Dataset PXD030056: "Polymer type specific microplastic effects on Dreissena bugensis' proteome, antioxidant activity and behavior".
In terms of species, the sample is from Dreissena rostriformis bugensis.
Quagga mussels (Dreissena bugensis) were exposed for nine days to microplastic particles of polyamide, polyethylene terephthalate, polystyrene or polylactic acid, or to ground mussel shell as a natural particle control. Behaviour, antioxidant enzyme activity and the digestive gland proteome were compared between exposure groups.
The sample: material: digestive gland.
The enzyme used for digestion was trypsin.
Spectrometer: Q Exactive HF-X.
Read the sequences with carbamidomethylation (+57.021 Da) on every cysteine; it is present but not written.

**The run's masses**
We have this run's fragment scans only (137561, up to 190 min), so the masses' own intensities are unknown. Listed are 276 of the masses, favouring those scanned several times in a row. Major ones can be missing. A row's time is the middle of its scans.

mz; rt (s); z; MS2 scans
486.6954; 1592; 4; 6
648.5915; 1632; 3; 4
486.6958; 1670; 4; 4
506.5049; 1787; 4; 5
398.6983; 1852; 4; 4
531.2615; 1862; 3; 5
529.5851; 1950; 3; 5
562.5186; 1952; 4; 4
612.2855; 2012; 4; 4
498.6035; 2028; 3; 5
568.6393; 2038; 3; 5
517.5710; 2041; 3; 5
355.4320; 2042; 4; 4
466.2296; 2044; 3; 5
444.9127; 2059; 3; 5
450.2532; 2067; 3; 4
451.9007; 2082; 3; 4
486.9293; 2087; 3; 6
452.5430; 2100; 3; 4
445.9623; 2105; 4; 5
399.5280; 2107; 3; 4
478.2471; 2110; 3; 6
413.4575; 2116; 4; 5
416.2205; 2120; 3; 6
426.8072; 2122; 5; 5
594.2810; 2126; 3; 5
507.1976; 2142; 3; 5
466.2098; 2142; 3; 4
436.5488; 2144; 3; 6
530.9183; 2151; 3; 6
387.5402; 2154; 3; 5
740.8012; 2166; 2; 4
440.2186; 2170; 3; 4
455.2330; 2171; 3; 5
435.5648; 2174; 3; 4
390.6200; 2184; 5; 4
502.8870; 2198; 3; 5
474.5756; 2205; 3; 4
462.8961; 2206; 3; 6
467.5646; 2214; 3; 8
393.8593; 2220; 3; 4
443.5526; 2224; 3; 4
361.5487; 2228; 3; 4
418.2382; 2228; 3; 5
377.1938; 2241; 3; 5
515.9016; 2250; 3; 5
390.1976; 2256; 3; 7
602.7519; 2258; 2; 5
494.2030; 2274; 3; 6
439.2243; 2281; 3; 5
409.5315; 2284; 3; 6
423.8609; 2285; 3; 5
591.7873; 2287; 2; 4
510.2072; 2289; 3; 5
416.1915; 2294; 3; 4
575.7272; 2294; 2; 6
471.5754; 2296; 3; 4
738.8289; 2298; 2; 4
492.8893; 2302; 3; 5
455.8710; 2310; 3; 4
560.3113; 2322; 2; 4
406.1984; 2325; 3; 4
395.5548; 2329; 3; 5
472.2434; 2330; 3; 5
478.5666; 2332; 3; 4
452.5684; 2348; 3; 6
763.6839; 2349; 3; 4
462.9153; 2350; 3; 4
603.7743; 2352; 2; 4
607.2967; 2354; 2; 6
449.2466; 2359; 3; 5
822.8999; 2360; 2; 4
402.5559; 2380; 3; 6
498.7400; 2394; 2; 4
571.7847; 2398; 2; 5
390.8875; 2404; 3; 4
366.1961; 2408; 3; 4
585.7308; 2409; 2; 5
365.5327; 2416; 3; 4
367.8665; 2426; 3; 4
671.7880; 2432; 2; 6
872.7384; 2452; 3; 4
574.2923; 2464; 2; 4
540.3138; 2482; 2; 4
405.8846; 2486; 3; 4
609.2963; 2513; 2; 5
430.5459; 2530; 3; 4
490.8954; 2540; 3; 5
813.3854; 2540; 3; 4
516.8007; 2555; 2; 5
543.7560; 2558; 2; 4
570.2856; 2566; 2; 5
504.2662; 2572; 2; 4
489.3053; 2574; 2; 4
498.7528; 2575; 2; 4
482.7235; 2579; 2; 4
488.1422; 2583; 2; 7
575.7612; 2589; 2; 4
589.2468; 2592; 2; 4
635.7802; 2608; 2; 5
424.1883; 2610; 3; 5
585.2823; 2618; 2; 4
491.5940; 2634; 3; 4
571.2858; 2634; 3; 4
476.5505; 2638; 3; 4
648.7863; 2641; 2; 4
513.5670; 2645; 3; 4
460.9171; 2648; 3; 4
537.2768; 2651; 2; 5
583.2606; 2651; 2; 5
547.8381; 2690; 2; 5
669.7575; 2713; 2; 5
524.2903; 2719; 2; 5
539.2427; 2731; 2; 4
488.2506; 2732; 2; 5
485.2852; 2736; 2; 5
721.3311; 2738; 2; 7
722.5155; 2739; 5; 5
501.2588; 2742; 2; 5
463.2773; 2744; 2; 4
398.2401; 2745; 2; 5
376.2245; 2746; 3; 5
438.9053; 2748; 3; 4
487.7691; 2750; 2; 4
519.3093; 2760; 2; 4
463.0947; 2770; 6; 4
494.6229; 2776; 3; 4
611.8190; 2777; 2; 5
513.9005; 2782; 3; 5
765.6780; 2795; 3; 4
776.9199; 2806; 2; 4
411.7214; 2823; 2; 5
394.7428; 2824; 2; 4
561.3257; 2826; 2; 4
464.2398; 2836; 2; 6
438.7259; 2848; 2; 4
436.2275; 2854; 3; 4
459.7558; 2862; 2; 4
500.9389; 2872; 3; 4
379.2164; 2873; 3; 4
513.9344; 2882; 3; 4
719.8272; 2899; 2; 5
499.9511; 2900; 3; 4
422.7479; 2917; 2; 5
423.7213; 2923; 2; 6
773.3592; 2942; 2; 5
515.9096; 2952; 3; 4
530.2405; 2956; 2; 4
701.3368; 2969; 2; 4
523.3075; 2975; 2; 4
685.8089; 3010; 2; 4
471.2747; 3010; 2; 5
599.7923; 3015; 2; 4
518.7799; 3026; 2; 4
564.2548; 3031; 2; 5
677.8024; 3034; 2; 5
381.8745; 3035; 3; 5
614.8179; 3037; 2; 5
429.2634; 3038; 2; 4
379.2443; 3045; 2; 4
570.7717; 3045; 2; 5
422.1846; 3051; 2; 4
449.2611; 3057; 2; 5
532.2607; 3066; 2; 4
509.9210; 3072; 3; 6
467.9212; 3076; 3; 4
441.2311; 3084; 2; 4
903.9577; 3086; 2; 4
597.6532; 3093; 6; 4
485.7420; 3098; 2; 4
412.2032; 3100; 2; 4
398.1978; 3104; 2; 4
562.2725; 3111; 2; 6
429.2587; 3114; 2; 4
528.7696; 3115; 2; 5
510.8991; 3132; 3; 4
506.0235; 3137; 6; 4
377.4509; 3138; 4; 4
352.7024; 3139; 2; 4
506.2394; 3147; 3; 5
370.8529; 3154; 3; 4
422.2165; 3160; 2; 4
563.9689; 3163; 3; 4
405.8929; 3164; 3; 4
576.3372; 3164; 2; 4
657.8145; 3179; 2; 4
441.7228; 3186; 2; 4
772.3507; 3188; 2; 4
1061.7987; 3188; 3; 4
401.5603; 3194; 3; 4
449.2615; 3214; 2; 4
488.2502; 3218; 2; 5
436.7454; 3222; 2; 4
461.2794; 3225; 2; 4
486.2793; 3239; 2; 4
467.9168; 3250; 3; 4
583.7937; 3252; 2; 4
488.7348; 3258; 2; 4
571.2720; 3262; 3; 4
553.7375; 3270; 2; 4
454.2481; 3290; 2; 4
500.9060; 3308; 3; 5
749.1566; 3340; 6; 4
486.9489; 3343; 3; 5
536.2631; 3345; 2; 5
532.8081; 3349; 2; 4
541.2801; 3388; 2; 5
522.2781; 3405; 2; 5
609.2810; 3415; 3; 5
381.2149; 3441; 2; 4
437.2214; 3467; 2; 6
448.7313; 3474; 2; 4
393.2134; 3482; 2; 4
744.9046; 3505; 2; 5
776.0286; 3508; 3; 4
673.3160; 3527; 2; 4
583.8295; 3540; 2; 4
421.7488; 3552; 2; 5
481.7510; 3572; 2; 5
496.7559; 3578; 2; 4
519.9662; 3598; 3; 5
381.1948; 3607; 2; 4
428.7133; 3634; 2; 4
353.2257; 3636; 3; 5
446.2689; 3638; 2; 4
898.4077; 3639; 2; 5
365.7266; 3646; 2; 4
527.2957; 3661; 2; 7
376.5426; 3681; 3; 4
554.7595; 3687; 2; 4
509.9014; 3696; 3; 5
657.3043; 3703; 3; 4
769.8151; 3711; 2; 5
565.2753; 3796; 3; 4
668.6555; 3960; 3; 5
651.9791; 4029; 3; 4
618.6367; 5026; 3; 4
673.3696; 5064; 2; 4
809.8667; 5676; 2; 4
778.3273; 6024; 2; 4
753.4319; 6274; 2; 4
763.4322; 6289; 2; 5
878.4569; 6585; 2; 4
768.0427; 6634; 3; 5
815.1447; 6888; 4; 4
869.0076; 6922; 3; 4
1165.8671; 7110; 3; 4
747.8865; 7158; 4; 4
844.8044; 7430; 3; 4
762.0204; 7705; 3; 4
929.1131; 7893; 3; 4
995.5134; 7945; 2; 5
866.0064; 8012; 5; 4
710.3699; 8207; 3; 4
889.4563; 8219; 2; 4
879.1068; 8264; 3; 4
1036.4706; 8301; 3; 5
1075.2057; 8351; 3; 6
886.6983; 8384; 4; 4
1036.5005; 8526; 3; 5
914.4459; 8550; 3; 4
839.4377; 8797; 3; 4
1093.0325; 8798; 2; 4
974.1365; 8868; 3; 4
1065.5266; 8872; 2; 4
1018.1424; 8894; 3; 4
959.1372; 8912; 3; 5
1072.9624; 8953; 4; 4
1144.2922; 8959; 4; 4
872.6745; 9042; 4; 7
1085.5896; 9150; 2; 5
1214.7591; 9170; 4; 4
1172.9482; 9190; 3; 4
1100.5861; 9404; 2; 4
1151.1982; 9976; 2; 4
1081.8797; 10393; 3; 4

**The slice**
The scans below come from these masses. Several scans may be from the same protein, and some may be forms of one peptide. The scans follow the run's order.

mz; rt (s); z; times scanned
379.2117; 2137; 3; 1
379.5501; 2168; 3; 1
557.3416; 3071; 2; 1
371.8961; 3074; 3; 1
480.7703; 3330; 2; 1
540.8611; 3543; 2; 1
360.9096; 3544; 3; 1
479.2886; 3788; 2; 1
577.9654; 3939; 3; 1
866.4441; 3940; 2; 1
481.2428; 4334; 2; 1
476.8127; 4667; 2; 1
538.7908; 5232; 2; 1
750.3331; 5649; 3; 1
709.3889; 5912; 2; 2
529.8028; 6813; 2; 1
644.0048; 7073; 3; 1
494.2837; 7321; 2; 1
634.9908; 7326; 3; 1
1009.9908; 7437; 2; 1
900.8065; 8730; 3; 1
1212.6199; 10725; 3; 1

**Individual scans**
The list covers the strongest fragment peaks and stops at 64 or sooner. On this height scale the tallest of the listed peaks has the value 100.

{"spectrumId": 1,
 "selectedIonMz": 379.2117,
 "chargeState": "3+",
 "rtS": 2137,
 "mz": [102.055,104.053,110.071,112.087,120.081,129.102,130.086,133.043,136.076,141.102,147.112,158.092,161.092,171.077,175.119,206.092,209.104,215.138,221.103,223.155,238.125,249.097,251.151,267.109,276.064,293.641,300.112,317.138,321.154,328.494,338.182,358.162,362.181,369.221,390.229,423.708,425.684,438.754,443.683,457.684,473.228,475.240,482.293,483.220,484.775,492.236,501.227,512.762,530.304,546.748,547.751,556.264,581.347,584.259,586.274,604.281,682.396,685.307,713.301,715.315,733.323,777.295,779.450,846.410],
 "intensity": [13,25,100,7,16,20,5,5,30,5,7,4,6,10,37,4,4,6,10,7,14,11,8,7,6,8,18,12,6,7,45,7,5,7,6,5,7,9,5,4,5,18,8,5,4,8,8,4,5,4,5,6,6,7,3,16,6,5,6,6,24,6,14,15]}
Fragment assignments: y1 +R = 175.12 | y5 = 581.35 | y6 +T = 682.40 | y7 +P = 779.45 | y7++ = 390.23 | y8++ +P = 438.75 | y1-NH3 = 158.09 | b2-H2O = 171.08 | a2 = 161.09 | immonium H = 110.07 | immonium R-NH3 = 112.09
Proposed sequence: TSAPPTVIHGR 0.99

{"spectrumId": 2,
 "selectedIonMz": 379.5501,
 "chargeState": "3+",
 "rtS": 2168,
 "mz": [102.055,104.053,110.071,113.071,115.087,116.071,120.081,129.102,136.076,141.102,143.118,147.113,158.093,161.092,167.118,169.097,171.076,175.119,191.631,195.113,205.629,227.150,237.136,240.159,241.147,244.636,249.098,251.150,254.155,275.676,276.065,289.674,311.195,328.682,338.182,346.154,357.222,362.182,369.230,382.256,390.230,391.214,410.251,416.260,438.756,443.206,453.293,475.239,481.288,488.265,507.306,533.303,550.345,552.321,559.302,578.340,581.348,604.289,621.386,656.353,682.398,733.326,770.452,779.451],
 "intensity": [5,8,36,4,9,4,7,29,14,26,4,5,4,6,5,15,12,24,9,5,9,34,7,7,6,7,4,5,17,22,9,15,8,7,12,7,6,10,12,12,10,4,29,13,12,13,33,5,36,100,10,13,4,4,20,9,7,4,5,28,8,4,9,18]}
Fragment assignments: y1 +R = 175.12 | y5 = 581.35 | y6 +T = 682.40 | y7 +P = 779.45 | y7++ = 390.23 | y8++ +P = 438.76 | y1-NH3 = 158.09 | b2-H2O = 171.08 | a2 = 161.09 | immonium H = 110.07
Proposed sequence: TSAPPTVIHGR isolated at M+1 0.70 / other 0.30

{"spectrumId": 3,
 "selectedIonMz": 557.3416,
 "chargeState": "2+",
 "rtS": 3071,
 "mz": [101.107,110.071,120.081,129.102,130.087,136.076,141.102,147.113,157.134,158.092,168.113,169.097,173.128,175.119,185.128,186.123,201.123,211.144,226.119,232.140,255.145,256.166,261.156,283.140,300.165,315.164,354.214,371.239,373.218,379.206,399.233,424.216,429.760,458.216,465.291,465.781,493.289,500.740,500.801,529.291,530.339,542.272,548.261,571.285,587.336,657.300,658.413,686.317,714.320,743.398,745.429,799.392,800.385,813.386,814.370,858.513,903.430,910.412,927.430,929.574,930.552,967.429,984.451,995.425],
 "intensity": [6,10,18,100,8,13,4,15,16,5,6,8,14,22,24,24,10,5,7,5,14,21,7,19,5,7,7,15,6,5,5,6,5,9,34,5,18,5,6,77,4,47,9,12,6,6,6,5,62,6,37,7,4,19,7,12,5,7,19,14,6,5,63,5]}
Fragment assignments: y1 +R = 175.12 | y4 +LNK = 530.34 | y6 +SQ = 745.43 | y6++ = 373.22 | y7 +L = 858.51 | y7++ = 429.76 | y9++ +AA = 500.80 | b2 +LA = 185.13 | b3 +A = 256.17 | y1-NH3 = 158.09 | a2 = 157.13 | immonium K = 101.11
Proposed sequence: LAALSQLNKR 0.98

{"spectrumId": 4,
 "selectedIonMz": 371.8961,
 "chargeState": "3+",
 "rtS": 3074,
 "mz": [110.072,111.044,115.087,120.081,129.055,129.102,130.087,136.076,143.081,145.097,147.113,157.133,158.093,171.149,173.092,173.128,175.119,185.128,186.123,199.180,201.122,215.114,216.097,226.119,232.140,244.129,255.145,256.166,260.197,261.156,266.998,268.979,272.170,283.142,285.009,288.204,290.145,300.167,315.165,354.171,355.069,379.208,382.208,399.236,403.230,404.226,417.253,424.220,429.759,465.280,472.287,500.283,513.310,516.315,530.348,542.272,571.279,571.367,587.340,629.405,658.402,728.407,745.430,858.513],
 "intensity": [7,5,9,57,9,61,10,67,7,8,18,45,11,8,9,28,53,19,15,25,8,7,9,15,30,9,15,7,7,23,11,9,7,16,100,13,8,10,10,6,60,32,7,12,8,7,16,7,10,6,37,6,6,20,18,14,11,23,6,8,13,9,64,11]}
The same neutral mass as scan 3, at another charge and at about the same time. Recurring here: that scan's b2, b3, y1, y4, y6, y7 and y7++.
Fragment assignments: y1 +R = 175.12 | y3 +NK = 417.25 | y4 +L = 530.35 | y5 +Q = 658.40 | y6 +S = 745.43 | y7 +L = 858.51 | y7++ = 429.76 | y8++ +A = 465.28 | b2 +LA = 185.13 | b3 +A = 256.17 | y1-NH3 = 158.09 | y4-NH3 = 513.31 | y6-NH3 = 728.41 | a2 = 157.13
Proposed sequence: LAALSQLNKR 0.99

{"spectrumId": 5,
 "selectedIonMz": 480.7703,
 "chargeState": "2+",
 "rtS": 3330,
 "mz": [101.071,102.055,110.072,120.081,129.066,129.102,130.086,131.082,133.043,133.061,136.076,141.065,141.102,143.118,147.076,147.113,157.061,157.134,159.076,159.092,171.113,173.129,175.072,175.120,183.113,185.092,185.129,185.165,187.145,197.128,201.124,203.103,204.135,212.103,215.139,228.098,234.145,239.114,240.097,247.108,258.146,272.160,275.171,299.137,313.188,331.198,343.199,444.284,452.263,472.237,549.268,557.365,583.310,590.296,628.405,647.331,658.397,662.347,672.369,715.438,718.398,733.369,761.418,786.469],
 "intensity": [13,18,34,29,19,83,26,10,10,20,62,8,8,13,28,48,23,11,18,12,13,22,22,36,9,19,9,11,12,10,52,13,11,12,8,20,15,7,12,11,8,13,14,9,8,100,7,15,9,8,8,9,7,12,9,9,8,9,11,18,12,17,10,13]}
Fragment assignments: y1 +K = 147.11 | y2 +S = 234.15 | y3 +P = 331.20 | y4 +L = 444.28 | y5 +L = 557.37 | y6 +A = 628.41 | y7 +S = 715.44 | y8 +A = 786.47 | b2 +SS = 175.07 | y1-H2O = 129.10 | y1-NH3 = 130.09 | y3-H2O = 313.19 | b2-H2O = 157.06 | b3-H2O = 228.10 | a2 = 147.08 | int(SAL) = 272.16 | int(ASAL) = 343.20
Proposed sequence: SSASALLPSK 0.99

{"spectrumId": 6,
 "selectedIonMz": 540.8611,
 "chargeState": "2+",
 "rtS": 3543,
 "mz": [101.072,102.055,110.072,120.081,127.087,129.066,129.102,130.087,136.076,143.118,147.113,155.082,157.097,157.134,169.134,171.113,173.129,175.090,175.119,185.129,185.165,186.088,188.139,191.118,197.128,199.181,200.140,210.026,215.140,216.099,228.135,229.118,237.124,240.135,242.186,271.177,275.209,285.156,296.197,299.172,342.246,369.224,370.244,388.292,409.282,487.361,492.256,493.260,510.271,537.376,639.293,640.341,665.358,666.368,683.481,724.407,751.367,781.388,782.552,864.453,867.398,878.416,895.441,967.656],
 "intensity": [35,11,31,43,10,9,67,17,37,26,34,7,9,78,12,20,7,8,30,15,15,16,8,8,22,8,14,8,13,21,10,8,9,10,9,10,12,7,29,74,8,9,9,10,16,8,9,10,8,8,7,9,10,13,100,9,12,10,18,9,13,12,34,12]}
Fragment assignments: y1 +K = 147.11 | y2 +K = 275.21 | y3 +L = 388.29 | y4 +V = 487.36 | y6 +PV = 683.48 | y6++ = 342.25 | y7 +V = 782.55 | b2 +LG = 171.11 | b3 +Q = 299.17 | y1-H2O = 129.10 | y1-NH3 = 130.09 | a2 = 143.12 | a3 = 271.18 | int(GQV) = 285.16 | int(VPV) = 296.20 | int(PVVL) = 409.28 | int(PVVLK) = 537.38 | immonium Q = 101.07
Proposed sequence: LGQVPVVLKK 0.99

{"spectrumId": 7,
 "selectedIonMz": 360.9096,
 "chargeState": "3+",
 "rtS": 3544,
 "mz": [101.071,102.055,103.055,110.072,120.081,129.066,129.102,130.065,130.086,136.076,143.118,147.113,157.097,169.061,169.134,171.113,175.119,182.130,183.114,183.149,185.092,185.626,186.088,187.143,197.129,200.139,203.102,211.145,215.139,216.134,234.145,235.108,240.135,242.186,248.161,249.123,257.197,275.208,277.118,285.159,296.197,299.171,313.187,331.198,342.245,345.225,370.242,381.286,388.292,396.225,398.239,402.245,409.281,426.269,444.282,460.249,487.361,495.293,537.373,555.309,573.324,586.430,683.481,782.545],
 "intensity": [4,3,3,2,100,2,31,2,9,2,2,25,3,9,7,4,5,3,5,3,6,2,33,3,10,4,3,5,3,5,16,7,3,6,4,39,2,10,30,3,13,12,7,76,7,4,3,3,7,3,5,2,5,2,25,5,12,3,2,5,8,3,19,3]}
Same neutral mass as scan 6, in a different charge state and at about the same time. Shared peaks include scan 6's b3, y1, y2, y3, y4, y6, y6++ and y7.
Fragment assignments: y1 +K = 147.11 | y2 +K = 275.21 | y3 +L = 388.29 | y4 +V = 487.36 | y5 +V = 586.43 | y6 +P = 683.48 | y6++ = 342.25 | y7 +V = 782.55 | b2 +LG = 171.11 | b3 +Q = 299.17 | b4 +V = 398.24 | b5 +P = 495.29 | y1-H2O = 129.10 | y1-NH3 = 130.09 | y2-H2O = 257.20 | a2 = 143.12 | immonium Q = 101.07
Proposed sequence: LGQVPVVLKK 0.99

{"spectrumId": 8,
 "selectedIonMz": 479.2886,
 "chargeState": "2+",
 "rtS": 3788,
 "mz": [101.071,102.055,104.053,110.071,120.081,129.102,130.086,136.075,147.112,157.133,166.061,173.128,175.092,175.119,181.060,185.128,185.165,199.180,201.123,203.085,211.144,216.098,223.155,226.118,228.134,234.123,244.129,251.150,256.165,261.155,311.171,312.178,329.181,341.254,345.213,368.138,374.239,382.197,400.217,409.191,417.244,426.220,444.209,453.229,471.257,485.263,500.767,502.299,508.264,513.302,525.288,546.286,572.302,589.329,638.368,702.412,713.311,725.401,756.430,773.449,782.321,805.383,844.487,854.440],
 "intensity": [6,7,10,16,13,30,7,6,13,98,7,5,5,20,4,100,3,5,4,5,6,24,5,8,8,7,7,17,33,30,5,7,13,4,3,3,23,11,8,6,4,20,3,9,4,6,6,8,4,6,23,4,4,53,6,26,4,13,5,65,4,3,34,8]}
Compared with scan 4, the neutral mass is about 156.10 Da lighter. Shared peaks include scan 4's b2 and b3. Shifted by that mass: scan 4's y3 to 261.16 (y2 here), y4 to 374.24 (y3 here), y5 to 502.30 (y4 here), y6 to 589.33 (y5 here), y7 to 702.41 (y6 here).
Fragment assignments: y1 +K = 147.11 | y2 +N = 261.16 | y3 +L = 374.24 | y4 +Q = 502.30 | y5 +S = 589.33 | y6 +L = 702.41 | y7 +A = 773.45 | y8 +A = 844.49 | b2 +LA = 185.13 | b3 +A = 256.17 | y1-H2O = 129.10 | y1-NH3 = 130.09 | y2-NH3 = 244.13 | y5-NH3 = 572.30 | y7-NH3 = 756.43 | a2 = 157.13 | int(LS-CO) = 173.13 | int(LS) = 201.12 | int(SQ) = 216.10 | int(LN) = 228.13 | int(LSQ-H2O) = 311.17 | int(LSQ) = 329.18 | int(ALSQ) = 400.22 | immonium Q = 101.07
Proposed sequence: LAALSQLNK 0.99

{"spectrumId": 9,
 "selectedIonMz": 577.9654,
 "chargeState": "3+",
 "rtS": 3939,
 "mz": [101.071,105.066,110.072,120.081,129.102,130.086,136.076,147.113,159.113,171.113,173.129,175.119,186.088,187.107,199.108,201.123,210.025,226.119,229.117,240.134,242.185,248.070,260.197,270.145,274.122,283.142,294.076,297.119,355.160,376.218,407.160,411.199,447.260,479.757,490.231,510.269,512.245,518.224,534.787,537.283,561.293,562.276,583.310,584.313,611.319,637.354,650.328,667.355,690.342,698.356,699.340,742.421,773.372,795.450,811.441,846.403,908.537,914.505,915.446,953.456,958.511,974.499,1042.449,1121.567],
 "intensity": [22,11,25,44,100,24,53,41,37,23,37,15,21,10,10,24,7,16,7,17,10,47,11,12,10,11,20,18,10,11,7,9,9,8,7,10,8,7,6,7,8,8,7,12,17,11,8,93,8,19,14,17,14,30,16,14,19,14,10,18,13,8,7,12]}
Fragment assignments: y1 +K = 147.11 | y3 +TQ = 376.22 | y4 +A = 447.26 | y5 +H = 584.31 | y6 +N = 698.36 | y7 +L = 811.44 | y8 +F = 958.51 | y8++ = 479.76 | y9 +Y = 1121.57 | y9++ = 561.29 | b2 +TP = 199.11 | b5 +QGQ = 512.25 | b6 +V = 611.32 | y1-H2O = 129.10 | y1-NH3 = 130.09 | a2 = 171.11 | int(PQG) = 283.14 | int(PQGQ) = 411.20 | int(PQGQV) = 510.27 | immonium Q = 101.07 | immonium H = 110.07 | immonium F = 120.08 | immonium Y = 136.08
Proposed sequence: TPQGQVYFLNHATQK 0.99

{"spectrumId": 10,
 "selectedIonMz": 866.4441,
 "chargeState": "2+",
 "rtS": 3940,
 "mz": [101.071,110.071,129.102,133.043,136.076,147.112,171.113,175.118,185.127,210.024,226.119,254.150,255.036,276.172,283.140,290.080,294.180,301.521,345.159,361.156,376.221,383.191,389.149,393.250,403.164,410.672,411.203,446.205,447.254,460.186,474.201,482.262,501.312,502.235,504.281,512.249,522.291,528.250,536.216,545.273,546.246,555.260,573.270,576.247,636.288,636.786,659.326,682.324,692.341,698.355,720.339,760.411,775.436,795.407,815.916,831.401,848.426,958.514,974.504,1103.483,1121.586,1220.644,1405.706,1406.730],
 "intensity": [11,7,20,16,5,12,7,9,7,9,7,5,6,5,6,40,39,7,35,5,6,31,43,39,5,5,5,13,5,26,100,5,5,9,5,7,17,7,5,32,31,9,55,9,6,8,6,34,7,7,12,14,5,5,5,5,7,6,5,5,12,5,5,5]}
The same neutral mass as scan 9, in a different charge state and at about the same time. Recurring here: that scan's b5, y1, y3, y4, y6, y8 and y9.
Fragment assignments: y1 +K = 147.11 | y3 +TQ = 376.22 | y4 +A = 447.25 | y6 +NH = 698.36 | y8 +FL = 958.51 | y9 +Y = 1121.59 | y10 +V = 1220.64 | y12 +GQ = 1405.71 | y14++ +PQ = 815.92 | b5 = 512.25 | y1-H2O = 129.10 | a2 = 171.11 | immonium Q = 101.07 | immonium H = 110.07 | immonium Y = 136.08
Proposed sequence: TPQGQVYFLNHATQK 0.90

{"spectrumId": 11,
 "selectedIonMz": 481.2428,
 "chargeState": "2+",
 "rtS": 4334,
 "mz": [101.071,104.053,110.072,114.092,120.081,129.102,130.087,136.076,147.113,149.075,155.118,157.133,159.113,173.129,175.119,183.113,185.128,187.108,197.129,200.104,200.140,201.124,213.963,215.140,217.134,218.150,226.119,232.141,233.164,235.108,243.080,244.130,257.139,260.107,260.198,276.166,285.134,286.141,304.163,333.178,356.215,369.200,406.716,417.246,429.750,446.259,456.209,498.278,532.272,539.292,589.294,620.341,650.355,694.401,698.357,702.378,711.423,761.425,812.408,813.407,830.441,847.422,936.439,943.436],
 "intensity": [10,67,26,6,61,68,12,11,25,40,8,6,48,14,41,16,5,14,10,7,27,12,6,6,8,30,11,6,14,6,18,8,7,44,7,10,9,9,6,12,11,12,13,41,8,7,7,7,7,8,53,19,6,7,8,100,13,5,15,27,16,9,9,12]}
Fragment assignments: y1 +R = 175.12 | y2 +E = 304.16 | y3 +L = 417.25 | y4 +D = 532.27 | y5 +G = 589.29 | y6 +L = 702.38 | y7 +Q = 830.44 | b2 +MQ = 260.11 | y7-NH3 = 813.41 | y7-H2O++ = 406.72 | b2-NH3 = 243.08 | int(LGD) = 286.14 | immonium Q = 101.07 | immonium M = 104.05
Proposed sequence: MQLGDLER 0.99

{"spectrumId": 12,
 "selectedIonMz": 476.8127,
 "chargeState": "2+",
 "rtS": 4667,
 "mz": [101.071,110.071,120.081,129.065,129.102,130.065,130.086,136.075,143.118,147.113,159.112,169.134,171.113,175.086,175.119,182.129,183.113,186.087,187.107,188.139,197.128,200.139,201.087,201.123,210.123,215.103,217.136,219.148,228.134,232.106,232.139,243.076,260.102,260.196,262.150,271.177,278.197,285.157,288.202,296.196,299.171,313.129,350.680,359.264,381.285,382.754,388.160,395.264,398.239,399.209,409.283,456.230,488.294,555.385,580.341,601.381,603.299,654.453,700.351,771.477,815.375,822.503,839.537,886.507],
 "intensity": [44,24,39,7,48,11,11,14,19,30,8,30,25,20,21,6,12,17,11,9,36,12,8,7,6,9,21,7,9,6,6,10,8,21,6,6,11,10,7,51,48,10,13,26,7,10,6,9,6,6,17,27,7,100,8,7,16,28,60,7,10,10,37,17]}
Relative to scan 7, the neutral mass is about 128.10 Da lighter. The peaks in common include that scan's b2, b3, b4 and y1. Moved by the same mass, divided by the ion's charge: scan 7's y3 to 260.20 (y2 here), y4 to 359.26 (y3 here), y6 to 555.39 (y5 here), y6++ to 278.20 (y5++ here), y7 to 654.45 (y6 here).
Fragment assignments: y1 +K = 147.11 | y2 +L = 260.20 | y3 +V = 359.26 | y5 +PV = 555.39 | y5++ = 278.20 | y6 +V = 654.45 | y8 +GQ = 839.54 | b2 +LG = 171.11 | b3 +Q = 299.17 | b4 +V = 398.24 | y1-H2O = 129.10 | y1-NH3 = 130.09 | y8-NH3 = 822.50 | a2 = 143.12 | a3 = 271.18 | int(GQV) = 285.16 | int(VPV) = 296.20 | int(VPVV) = 395.26 | int(PVVL) = 409.28 | immonium Q = 101.07
Proposed sequence: LGQVPVVLK 0.99

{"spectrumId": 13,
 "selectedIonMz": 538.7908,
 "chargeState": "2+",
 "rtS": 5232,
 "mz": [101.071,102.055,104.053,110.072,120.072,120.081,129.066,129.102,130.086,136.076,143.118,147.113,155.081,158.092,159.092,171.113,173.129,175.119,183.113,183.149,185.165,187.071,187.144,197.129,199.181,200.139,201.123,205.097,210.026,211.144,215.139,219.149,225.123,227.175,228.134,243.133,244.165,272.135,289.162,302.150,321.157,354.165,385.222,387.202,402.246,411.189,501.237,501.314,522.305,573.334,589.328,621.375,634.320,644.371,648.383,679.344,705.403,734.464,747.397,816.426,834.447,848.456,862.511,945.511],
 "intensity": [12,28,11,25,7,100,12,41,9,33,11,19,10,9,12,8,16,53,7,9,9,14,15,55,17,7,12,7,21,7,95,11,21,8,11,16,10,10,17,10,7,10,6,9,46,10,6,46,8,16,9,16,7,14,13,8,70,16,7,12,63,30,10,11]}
Fragment assignments: y1 +R = 175.12 | y2 +N = 289.16 | y3 +L = 402.25 | y4 +V = 501.31 | y5 +F = 648.38 | y6 +G = 705.40 | y7 +E = 834.45 | b2 +EI = 243.13 | y1-NH3 = 158.09 | y2-NH3 = 272.14 | y3-NH3 = 385.22 | b2-H2O = 225.12 | b3-H2O = 354.17 | b4-H2O = 411.19 | a1 = 102.06 | a2 = 215.14 | int(EG) = 187.07 | int(LN-CO) = 200.14 | int(GF) = 205.10 | int(LN) = 228.13 | immonium F = 120.08
Proposed sequence: EIEGFVLNR 0.99

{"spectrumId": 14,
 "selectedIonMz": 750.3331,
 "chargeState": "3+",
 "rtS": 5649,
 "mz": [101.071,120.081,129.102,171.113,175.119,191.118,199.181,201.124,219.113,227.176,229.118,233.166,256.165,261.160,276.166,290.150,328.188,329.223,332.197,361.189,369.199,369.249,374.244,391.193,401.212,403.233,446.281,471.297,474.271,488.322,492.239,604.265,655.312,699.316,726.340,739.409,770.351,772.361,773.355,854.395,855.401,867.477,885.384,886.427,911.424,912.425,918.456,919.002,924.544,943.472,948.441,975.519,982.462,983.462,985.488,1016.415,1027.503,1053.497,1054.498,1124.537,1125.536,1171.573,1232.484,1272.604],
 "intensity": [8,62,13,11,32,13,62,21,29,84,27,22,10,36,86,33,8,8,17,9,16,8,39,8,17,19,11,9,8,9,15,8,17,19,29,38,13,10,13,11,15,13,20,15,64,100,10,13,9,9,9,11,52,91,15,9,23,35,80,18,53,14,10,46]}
Fragment assignments: y1 +R = 175.12 | y3 +GH = 369.20 | y6 +SQD = 699.32 | y7 +A = 770.35 | y8 +D = 885.38 | y9 +M = 1016.42 | y11 +SE = 1232.48 | b5 = 604.27 | a2 = 171.11 | immonium Q = 101.07 | immonium F = 120.08
Proposed sequence: TPEEFLSNVSEMDASQDGHR 0.90

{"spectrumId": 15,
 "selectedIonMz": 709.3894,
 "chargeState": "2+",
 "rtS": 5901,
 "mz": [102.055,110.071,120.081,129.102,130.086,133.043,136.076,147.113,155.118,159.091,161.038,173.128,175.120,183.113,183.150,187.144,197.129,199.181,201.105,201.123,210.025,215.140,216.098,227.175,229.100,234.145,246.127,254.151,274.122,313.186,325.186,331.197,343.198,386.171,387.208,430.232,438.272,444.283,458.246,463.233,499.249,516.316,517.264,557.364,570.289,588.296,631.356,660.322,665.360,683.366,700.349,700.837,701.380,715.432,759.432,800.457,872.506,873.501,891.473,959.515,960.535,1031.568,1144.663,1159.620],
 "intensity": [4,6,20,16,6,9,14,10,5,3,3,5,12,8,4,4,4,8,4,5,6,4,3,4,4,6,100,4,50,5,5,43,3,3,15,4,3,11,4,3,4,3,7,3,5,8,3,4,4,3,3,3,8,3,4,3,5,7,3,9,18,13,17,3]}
Against scan 5, the neutral mass is about 457.24 Da heavier. Shared peaks include that scan's y1, y2, y3, y4, y5 and y7.
Fragment assignments: y1 +K = 147.11 | y2 +S = 234.15 | y3 +P = 331.20 | y4 +L = 444.28 | y5 +L = 557.36 | y7 +SA = 715.43 | y9 +SA = 873.50 | y10 +S = 960.54 | y11 +A = 1031.57 | y12 +L = 1144.66 | b2 +CI = 274.12 | b3 +L = 387.21 | b4 +A = 458.25 | y1-H2O = 129.10 | y1-NH3 = 130.09 | y3-H2O = 313.19 | a1 = 133.04 | a2 = 246.13 | int(IL-CO) = 199.18 | int(IL) = 227.18 | int(ASAL) = 343.20
Proposed sequence: CILASSASALLPSK 0.99

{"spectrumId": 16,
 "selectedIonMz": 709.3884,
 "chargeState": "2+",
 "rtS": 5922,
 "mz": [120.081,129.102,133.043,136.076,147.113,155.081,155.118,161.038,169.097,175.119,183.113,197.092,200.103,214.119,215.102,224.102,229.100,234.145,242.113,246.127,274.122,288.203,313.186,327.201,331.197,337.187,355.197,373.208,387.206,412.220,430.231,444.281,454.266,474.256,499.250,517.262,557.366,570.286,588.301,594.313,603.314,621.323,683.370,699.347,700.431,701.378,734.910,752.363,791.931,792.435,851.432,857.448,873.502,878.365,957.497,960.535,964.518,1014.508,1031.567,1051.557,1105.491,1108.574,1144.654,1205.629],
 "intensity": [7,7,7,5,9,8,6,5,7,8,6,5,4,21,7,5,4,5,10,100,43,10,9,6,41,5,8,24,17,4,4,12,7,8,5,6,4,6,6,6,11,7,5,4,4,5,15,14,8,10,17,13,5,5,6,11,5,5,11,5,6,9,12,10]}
The same precursor as scan 15 and at about the same time. The peaks in common include scan 15's y2, y3, y4, y5, y9, y10, y11 and y12.
Fragment assignments: y1 +K = 147.11 | y2 +S = 234.15 | y3 +P = 331.20 | y4 +L = 444.28 | y5 +L = 557.37 | y9 = 873.50 | y10 +S = 960.54 | y11 +A = 1031.57 | y12 +L = 1144.65 | b2 +CI = 274.12 | b3 +L = 387.21 | y1-H2O = 129.10 | y3-H2O = 313.19 | a1 = 133.04 | a2 = 246.13
Proposed sequence: CILASSASALLPSK 0.99

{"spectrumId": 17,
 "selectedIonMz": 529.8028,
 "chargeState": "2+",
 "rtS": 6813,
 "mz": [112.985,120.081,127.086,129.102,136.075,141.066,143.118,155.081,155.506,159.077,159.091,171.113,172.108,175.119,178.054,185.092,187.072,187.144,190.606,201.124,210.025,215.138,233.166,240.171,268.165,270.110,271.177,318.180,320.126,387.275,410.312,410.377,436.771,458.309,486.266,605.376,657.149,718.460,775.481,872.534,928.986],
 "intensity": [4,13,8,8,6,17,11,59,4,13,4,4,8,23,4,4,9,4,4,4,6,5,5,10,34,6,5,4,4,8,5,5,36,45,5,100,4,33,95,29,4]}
Fragment assignments: y1 +R = 175.12 | y3 +VL = 387.28 | y4 +A = 458.31 | y5 +F = 605.38 | y6 +L = 718.46 | y7 +G = 775.48 | y8 +P = 872.53 | y8++ = 436.77 | b2 +AD = 187.07 | y2-NH3 = 271.18 | a2 = 159.08 | int(PG-CO) = 127.09 | int(GL-CO) = 143.12 | int(PG) = 155.08 | int(GL) = 171.11 | int(PGL) = 268.17 | int(DPG) = 270.11 | int(GLF) = 318.18 | immonium F = 120.08
Proposed sequence: ADPGLFAVLR 0.99

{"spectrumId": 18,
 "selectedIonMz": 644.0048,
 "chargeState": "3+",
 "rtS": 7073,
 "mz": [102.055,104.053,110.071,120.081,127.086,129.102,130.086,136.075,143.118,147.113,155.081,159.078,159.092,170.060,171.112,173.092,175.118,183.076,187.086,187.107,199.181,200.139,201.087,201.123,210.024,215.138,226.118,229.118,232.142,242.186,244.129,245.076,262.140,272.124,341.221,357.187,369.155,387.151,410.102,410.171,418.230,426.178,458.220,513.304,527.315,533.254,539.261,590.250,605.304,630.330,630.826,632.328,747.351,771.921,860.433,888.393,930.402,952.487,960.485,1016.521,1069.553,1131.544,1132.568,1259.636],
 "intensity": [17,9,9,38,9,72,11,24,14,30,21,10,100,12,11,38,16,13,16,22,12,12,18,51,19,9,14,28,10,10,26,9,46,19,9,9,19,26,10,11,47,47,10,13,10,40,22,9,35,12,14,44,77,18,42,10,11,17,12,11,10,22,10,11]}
Fragment assignments: y1 +K = 147.11 | y2 +D = 262.14 | y4 +GV = 418.23 | y5 +D = 533.25 | y6 +V = 632.33 | y7 +D = 747.35 | y8 +I = 860.43 | y10 +GV = 1016.52 | y11 +D = 1131.54 | y12 +K = 1259.64 | y12++ = 630.33 | y15++ +GLI = 771.92 | b2 +EA = 201.09 | b10 = 1069.55 | y1-H2O = 129.10 | y1-NH3 = 130.09 | y2-H2O = 244.13 | b2-H2O = 183.08 | b3-H2O = 369.16 | b4-H2O = 426.18 | b5-H2O = 539.26 | b9-H2O = 952.49 | a1 = 102.06 | a2 = 173.09 | int(GL-CO) = 143.12 | int(GL) = 171.11 | int(ID-CO) = 201.12 | int(ID) = 229.12 | int(IK) = 242.19 | int(DGV) = 272.12 | int(DVDG) = 387.15 | immonium W = 159.09 | y12++ 13C = 630.83
Proposed sequence: EAWGLIKDGVIDVDGVDK isolated at M+1 0.99

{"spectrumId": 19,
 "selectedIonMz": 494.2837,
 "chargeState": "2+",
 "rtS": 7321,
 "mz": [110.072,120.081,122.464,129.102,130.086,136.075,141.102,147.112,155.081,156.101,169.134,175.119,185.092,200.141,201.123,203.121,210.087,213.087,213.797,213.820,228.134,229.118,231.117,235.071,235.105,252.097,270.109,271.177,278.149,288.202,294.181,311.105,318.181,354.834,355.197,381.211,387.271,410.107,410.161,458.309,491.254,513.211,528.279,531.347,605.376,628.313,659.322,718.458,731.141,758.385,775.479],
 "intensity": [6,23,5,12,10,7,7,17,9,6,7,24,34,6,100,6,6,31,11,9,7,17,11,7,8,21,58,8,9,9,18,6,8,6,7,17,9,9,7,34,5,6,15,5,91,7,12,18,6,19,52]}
Against scan 17, this peptide measures about 71.04 Da lighter. The peaks in common include that scan's y1, y3, y4, y5, y6 and y7.
Fragment assignments: y1 +R = 175.12 | y2 +L = 288.20 | y3 +V = 387.27 | y4 +A = 458.31 | y5 +F = 605.38 | y6 +L = 718.46 | y7 +G = 775.48 | b2 +DP = 213.09 | b3 +G = 270.11 | y2-NH3 = 271.18 | b3-H2O = 252.10 | a2 = 185.09 | int(PG) = 155.08 | int(GLF) = 318.18 | immonium F = 120.08
Proposed sequence: DPGLFAVLR 0.99

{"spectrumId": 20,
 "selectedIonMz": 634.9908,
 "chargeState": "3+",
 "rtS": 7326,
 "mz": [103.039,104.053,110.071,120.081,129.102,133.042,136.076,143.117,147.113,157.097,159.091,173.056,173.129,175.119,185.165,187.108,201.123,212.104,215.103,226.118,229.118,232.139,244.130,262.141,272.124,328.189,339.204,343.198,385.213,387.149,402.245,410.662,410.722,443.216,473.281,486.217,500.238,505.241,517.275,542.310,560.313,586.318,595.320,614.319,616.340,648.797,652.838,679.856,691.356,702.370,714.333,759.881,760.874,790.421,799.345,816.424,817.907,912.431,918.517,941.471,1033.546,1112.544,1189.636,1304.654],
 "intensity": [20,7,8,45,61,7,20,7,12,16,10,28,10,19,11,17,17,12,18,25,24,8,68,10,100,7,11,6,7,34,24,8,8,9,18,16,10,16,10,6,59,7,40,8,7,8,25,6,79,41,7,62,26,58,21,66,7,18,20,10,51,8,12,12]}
Fragment assignments: y1 +R = 175.12 | y2 +G = 232.14 | y4 +GL = 402.25 | y5 +A = 473.28 | y6 +S = 560.31 | y7 +M = 691.36 | y8 +V = 790.42 | y9 +K = 918.52 | y10 +D = 1033.55 | y10++ = 517.28 | y12 +GV = 1189.64 | y12++ = 595.32 | y13 +D = 1304.65 | y13++ = 652.84 | y14++ +V = 702.37 | y15++ +D = 759.88 | y16++ +I = 816.42 | b2 +DG = 173.06 | b3 +V = 272.12 | b4 +I = 385.21 | b5 +D = 500.24 | b7 +VD = 714.33 | y6-H2O = 542.31 | y12-H2O++ = 586.32 | a3 = 244.13 | int(GV-CO) = 129.10 | int(GV) = 157.10 | int(DV-CO) = 187.11 | int(ID-CO) = 201.12 | int(DV) = 215.10 | int(ID) = 229.12 | int(VID) = 328.19 | int(VDK) = 343.20 | int(DVDG) = 387.15 | int(IDVD) = 443.22 | immonium M = 104.05
Proposed sequence: DGVIDVDGVDKVMSAGLGR 0.99

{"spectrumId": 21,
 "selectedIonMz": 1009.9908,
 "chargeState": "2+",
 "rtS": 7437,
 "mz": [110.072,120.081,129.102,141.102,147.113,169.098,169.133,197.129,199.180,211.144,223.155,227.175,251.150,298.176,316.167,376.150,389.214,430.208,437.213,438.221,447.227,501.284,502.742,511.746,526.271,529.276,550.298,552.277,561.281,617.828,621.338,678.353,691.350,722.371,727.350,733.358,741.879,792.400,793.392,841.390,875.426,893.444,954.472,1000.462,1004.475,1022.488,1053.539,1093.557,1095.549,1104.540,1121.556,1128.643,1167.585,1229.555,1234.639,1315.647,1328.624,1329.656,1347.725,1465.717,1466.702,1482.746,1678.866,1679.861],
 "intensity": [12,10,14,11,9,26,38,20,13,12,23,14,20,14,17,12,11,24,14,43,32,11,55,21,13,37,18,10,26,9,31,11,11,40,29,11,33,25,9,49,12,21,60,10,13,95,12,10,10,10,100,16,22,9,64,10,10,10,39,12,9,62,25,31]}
Fragment assignments: nothing assigned
Proposed sequence: none found

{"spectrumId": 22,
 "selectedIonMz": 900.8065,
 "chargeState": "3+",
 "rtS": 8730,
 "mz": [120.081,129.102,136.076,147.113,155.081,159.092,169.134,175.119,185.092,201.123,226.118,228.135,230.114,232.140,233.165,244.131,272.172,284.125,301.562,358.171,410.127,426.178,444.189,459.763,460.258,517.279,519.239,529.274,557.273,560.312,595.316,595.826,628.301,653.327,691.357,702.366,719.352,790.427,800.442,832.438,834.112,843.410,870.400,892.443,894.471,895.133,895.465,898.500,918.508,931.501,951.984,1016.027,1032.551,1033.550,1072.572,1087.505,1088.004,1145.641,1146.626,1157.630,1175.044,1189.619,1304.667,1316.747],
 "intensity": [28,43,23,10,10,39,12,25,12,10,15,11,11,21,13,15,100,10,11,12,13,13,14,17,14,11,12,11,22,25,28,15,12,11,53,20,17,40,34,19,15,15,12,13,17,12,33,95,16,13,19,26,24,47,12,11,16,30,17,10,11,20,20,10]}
Relative to scan 20, this peptide measures about 797.45 Da heavier. The peaks in common include that scan's y8, y9, y10, y10++, y12, y12++, y13 and y14++.
Fragment assignments: y1 +R = 175.12 | y2 +G = 232.14 | y6 = 560.31 | y7 +M = 691.36 | y8 +V = 790.43 | y9 +K = 918.51 | y9++ = 459.76 | y10 +D = 1033.55 | y10++ = 517.28 | y12 +GV = 1189.62 | y12++ = 595.32 | y13 +D = 1304.67 | y14++ +V = 702.37 | y18++ = 894.47 | y19++ +D = 951.98 | y20++ +K = 1016.03 | y21++ +I = 1072.57 | y23++ +GL = 1157.63 | y24+++ +W = 834.11 | b4 = 444.19 | b5 +L = 557.27 | b4-H2O = 426.18 | b8-H2O = 895.47 | a5 = 529.27 | precursor-NH3+++ = 895.13 | int(GLG) = 228.14 | int(KD) = 244.13 | immonium W = 159.09
Proposed sequence: EAWGLIKDGVIDVDGVDKVMSAGLGR 0.99
Probable second peptide in the scan: SPADDGLLTVLSLGGEEK/2 at m/z 900.97, with y1 = 147.11 | b2 = 185.09 | y5 = 519.24 | y7 = 719.35 | y8 = 832.44 | y11 = 1145.64

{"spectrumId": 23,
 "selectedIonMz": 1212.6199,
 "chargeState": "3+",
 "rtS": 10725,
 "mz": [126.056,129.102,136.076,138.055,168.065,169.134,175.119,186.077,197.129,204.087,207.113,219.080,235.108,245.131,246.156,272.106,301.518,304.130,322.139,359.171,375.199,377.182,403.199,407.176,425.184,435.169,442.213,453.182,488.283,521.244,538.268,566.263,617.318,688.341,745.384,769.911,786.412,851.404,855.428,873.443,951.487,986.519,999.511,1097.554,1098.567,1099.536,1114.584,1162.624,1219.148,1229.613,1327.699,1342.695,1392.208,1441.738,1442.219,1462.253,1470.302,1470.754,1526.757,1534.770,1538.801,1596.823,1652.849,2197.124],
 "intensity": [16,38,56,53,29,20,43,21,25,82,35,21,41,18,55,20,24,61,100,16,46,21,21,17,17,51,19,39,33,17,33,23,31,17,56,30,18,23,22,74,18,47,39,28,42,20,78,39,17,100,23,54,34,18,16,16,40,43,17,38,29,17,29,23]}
Fragment assignments: y1 +R = 175.12 | y2 +A = 246.16 | y3 +E = 375.20 | y4 +L = 488.28 | y5 +E = 617.32 | y6 +Q = 745.38 | y7 +Q = 873.44 | y8 +I = 986.52 | y9 +Q = 1114.58 | y10 +D = 1229.61 | y11 +L = 1342.70 | y13 +PV = 1538.80 | y13++ = 769.91 | y15 +GG = 1652.85 | b2 +YA = 235.11 | y7-H2O = 855.43 | y9-NH3 = 1097.55 | a2 = 207.11 | int(PV-CO) = 169.13 | int(PV) = 197.13 | int(MI) = 245.13 | int(FGGP) = 359.17 | immonium Y = 136.08
Proposed sequence: YAAMIE[Methyl]GVMNTLK[Methyl]PTSTFGGPVLDQIQQELEAR 0.30 / other 0.70

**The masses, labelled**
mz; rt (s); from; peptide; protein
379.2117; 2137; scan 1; TSAPPTVIHGR; WW domain-containing protein (A0A9D4FYD8)
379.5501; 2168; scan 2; TSAPPTVIHGR isolated at M+1 (uncertain); WW domain-containing protein (A0A9D4FYD8), if the peptide is right
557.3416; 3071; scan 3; LAALSQLNKR; Lambda-crystallin (A0A9D4JZZ4)
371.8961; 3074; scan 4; LAALSQLNKR; Lambda-crystallin (A0A9D4JZZ4)
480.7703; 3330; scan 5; SSASALLPSK; Lambda-crystallin (A0A9D4JZZ4)
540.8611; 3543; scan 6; LGQVPVVLKK; Lambda-crystallin (A0A9D4JZZ4)
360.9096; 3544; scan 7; LGQVPVVLKK; Lambda-crystallin (A0A9D4JZZ4)
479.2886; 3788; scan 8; LAALSQLNK; Lambda-crystallin (A0A9D4JZZ4)
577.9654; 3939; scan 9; TPQGQVYFLNHATQK; WW domain-containing protein (A0A9D4FYD8)
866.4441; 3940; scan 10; TPQGQVYFLNHATQK; WW domain-containing protein (A0A9D4FYD8)
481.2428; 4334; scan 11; MQLGDLER; Lambda-crystallin (A0A9D4JZZ4)
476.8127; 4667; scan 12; LGQVPVVLK; Lambda-crystallin (A0A9D4JZZ4)
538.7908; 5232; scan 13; EIEGFVLNR; Lambda-crystallin (A0A9D4JZZ4)
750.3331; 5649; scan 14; TPEEFLSNVSEMDASQDGHR; WW domain-containing protein (A0A9D4FYD8)
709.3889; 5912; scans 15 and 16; CILASSASALLPSK; Lambda-crystallin (A0A9D4JZZ4)
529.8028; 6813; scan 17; ADPGLFAVLR; Uncharacterized protein (A0A9D4HNG5)
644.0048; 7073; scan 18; EAWGLIKDGVIDVDGVDK isolated at M+1; Lambda-crystallin (A0A9D4JZZ4)
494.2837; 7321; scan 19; DPGLFAVLR; Uncharacterized protein (A0A9D4HNG5)
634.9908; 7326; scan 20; DGVIDVDGVDKVMSAGLGR; Lambda-crystallin (A0A9D4JZZ4)
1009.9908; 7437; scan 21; unassigned; -
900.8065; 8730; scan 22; EAWGLIKDGVIDVDGVDKVMSAGLGR; Lambda-crystallin (A0A9D4JZZ4)
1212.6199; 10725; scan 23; YAAMIE[Methyl]GVMNTLK[Methyl]PTSTFGGPVLDQIQQELEAR (only a guess); Lambda-crystallin (A0A9D4JZZ4), if the peptide is right

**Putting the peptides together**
- Scans 1, 9, 10 and 14: 3 peptides of WW domain-containing protein (DPMN_135025, A0A9D4FYD8, Dreissena polymorpha). These scans cover residues 81-91, 136-150 and 342-361 of its 418 residues. Scan 2 may belong here too.
- Scans 3, 4, 5, 6, 7, 8, 11, 12, 13, 15, 16, 18, 20 and 22: 11 peptides of Lambda-crystallin (DPMN_103204, A0A9D4JZZ4, Dreissena polymorpha). These scans cover residues 29-36, 95-108, 157-175, 183-208 and 282-291 of its 298 residues. Scan 23 may belong here too.
- Scans 17 and 19: 2 peptides of Uncharacterized protein (DPMN_053019, A0A9D4HNG5, Dreissena polymorpha). These scans cover residues 362-371 of its 636 residues.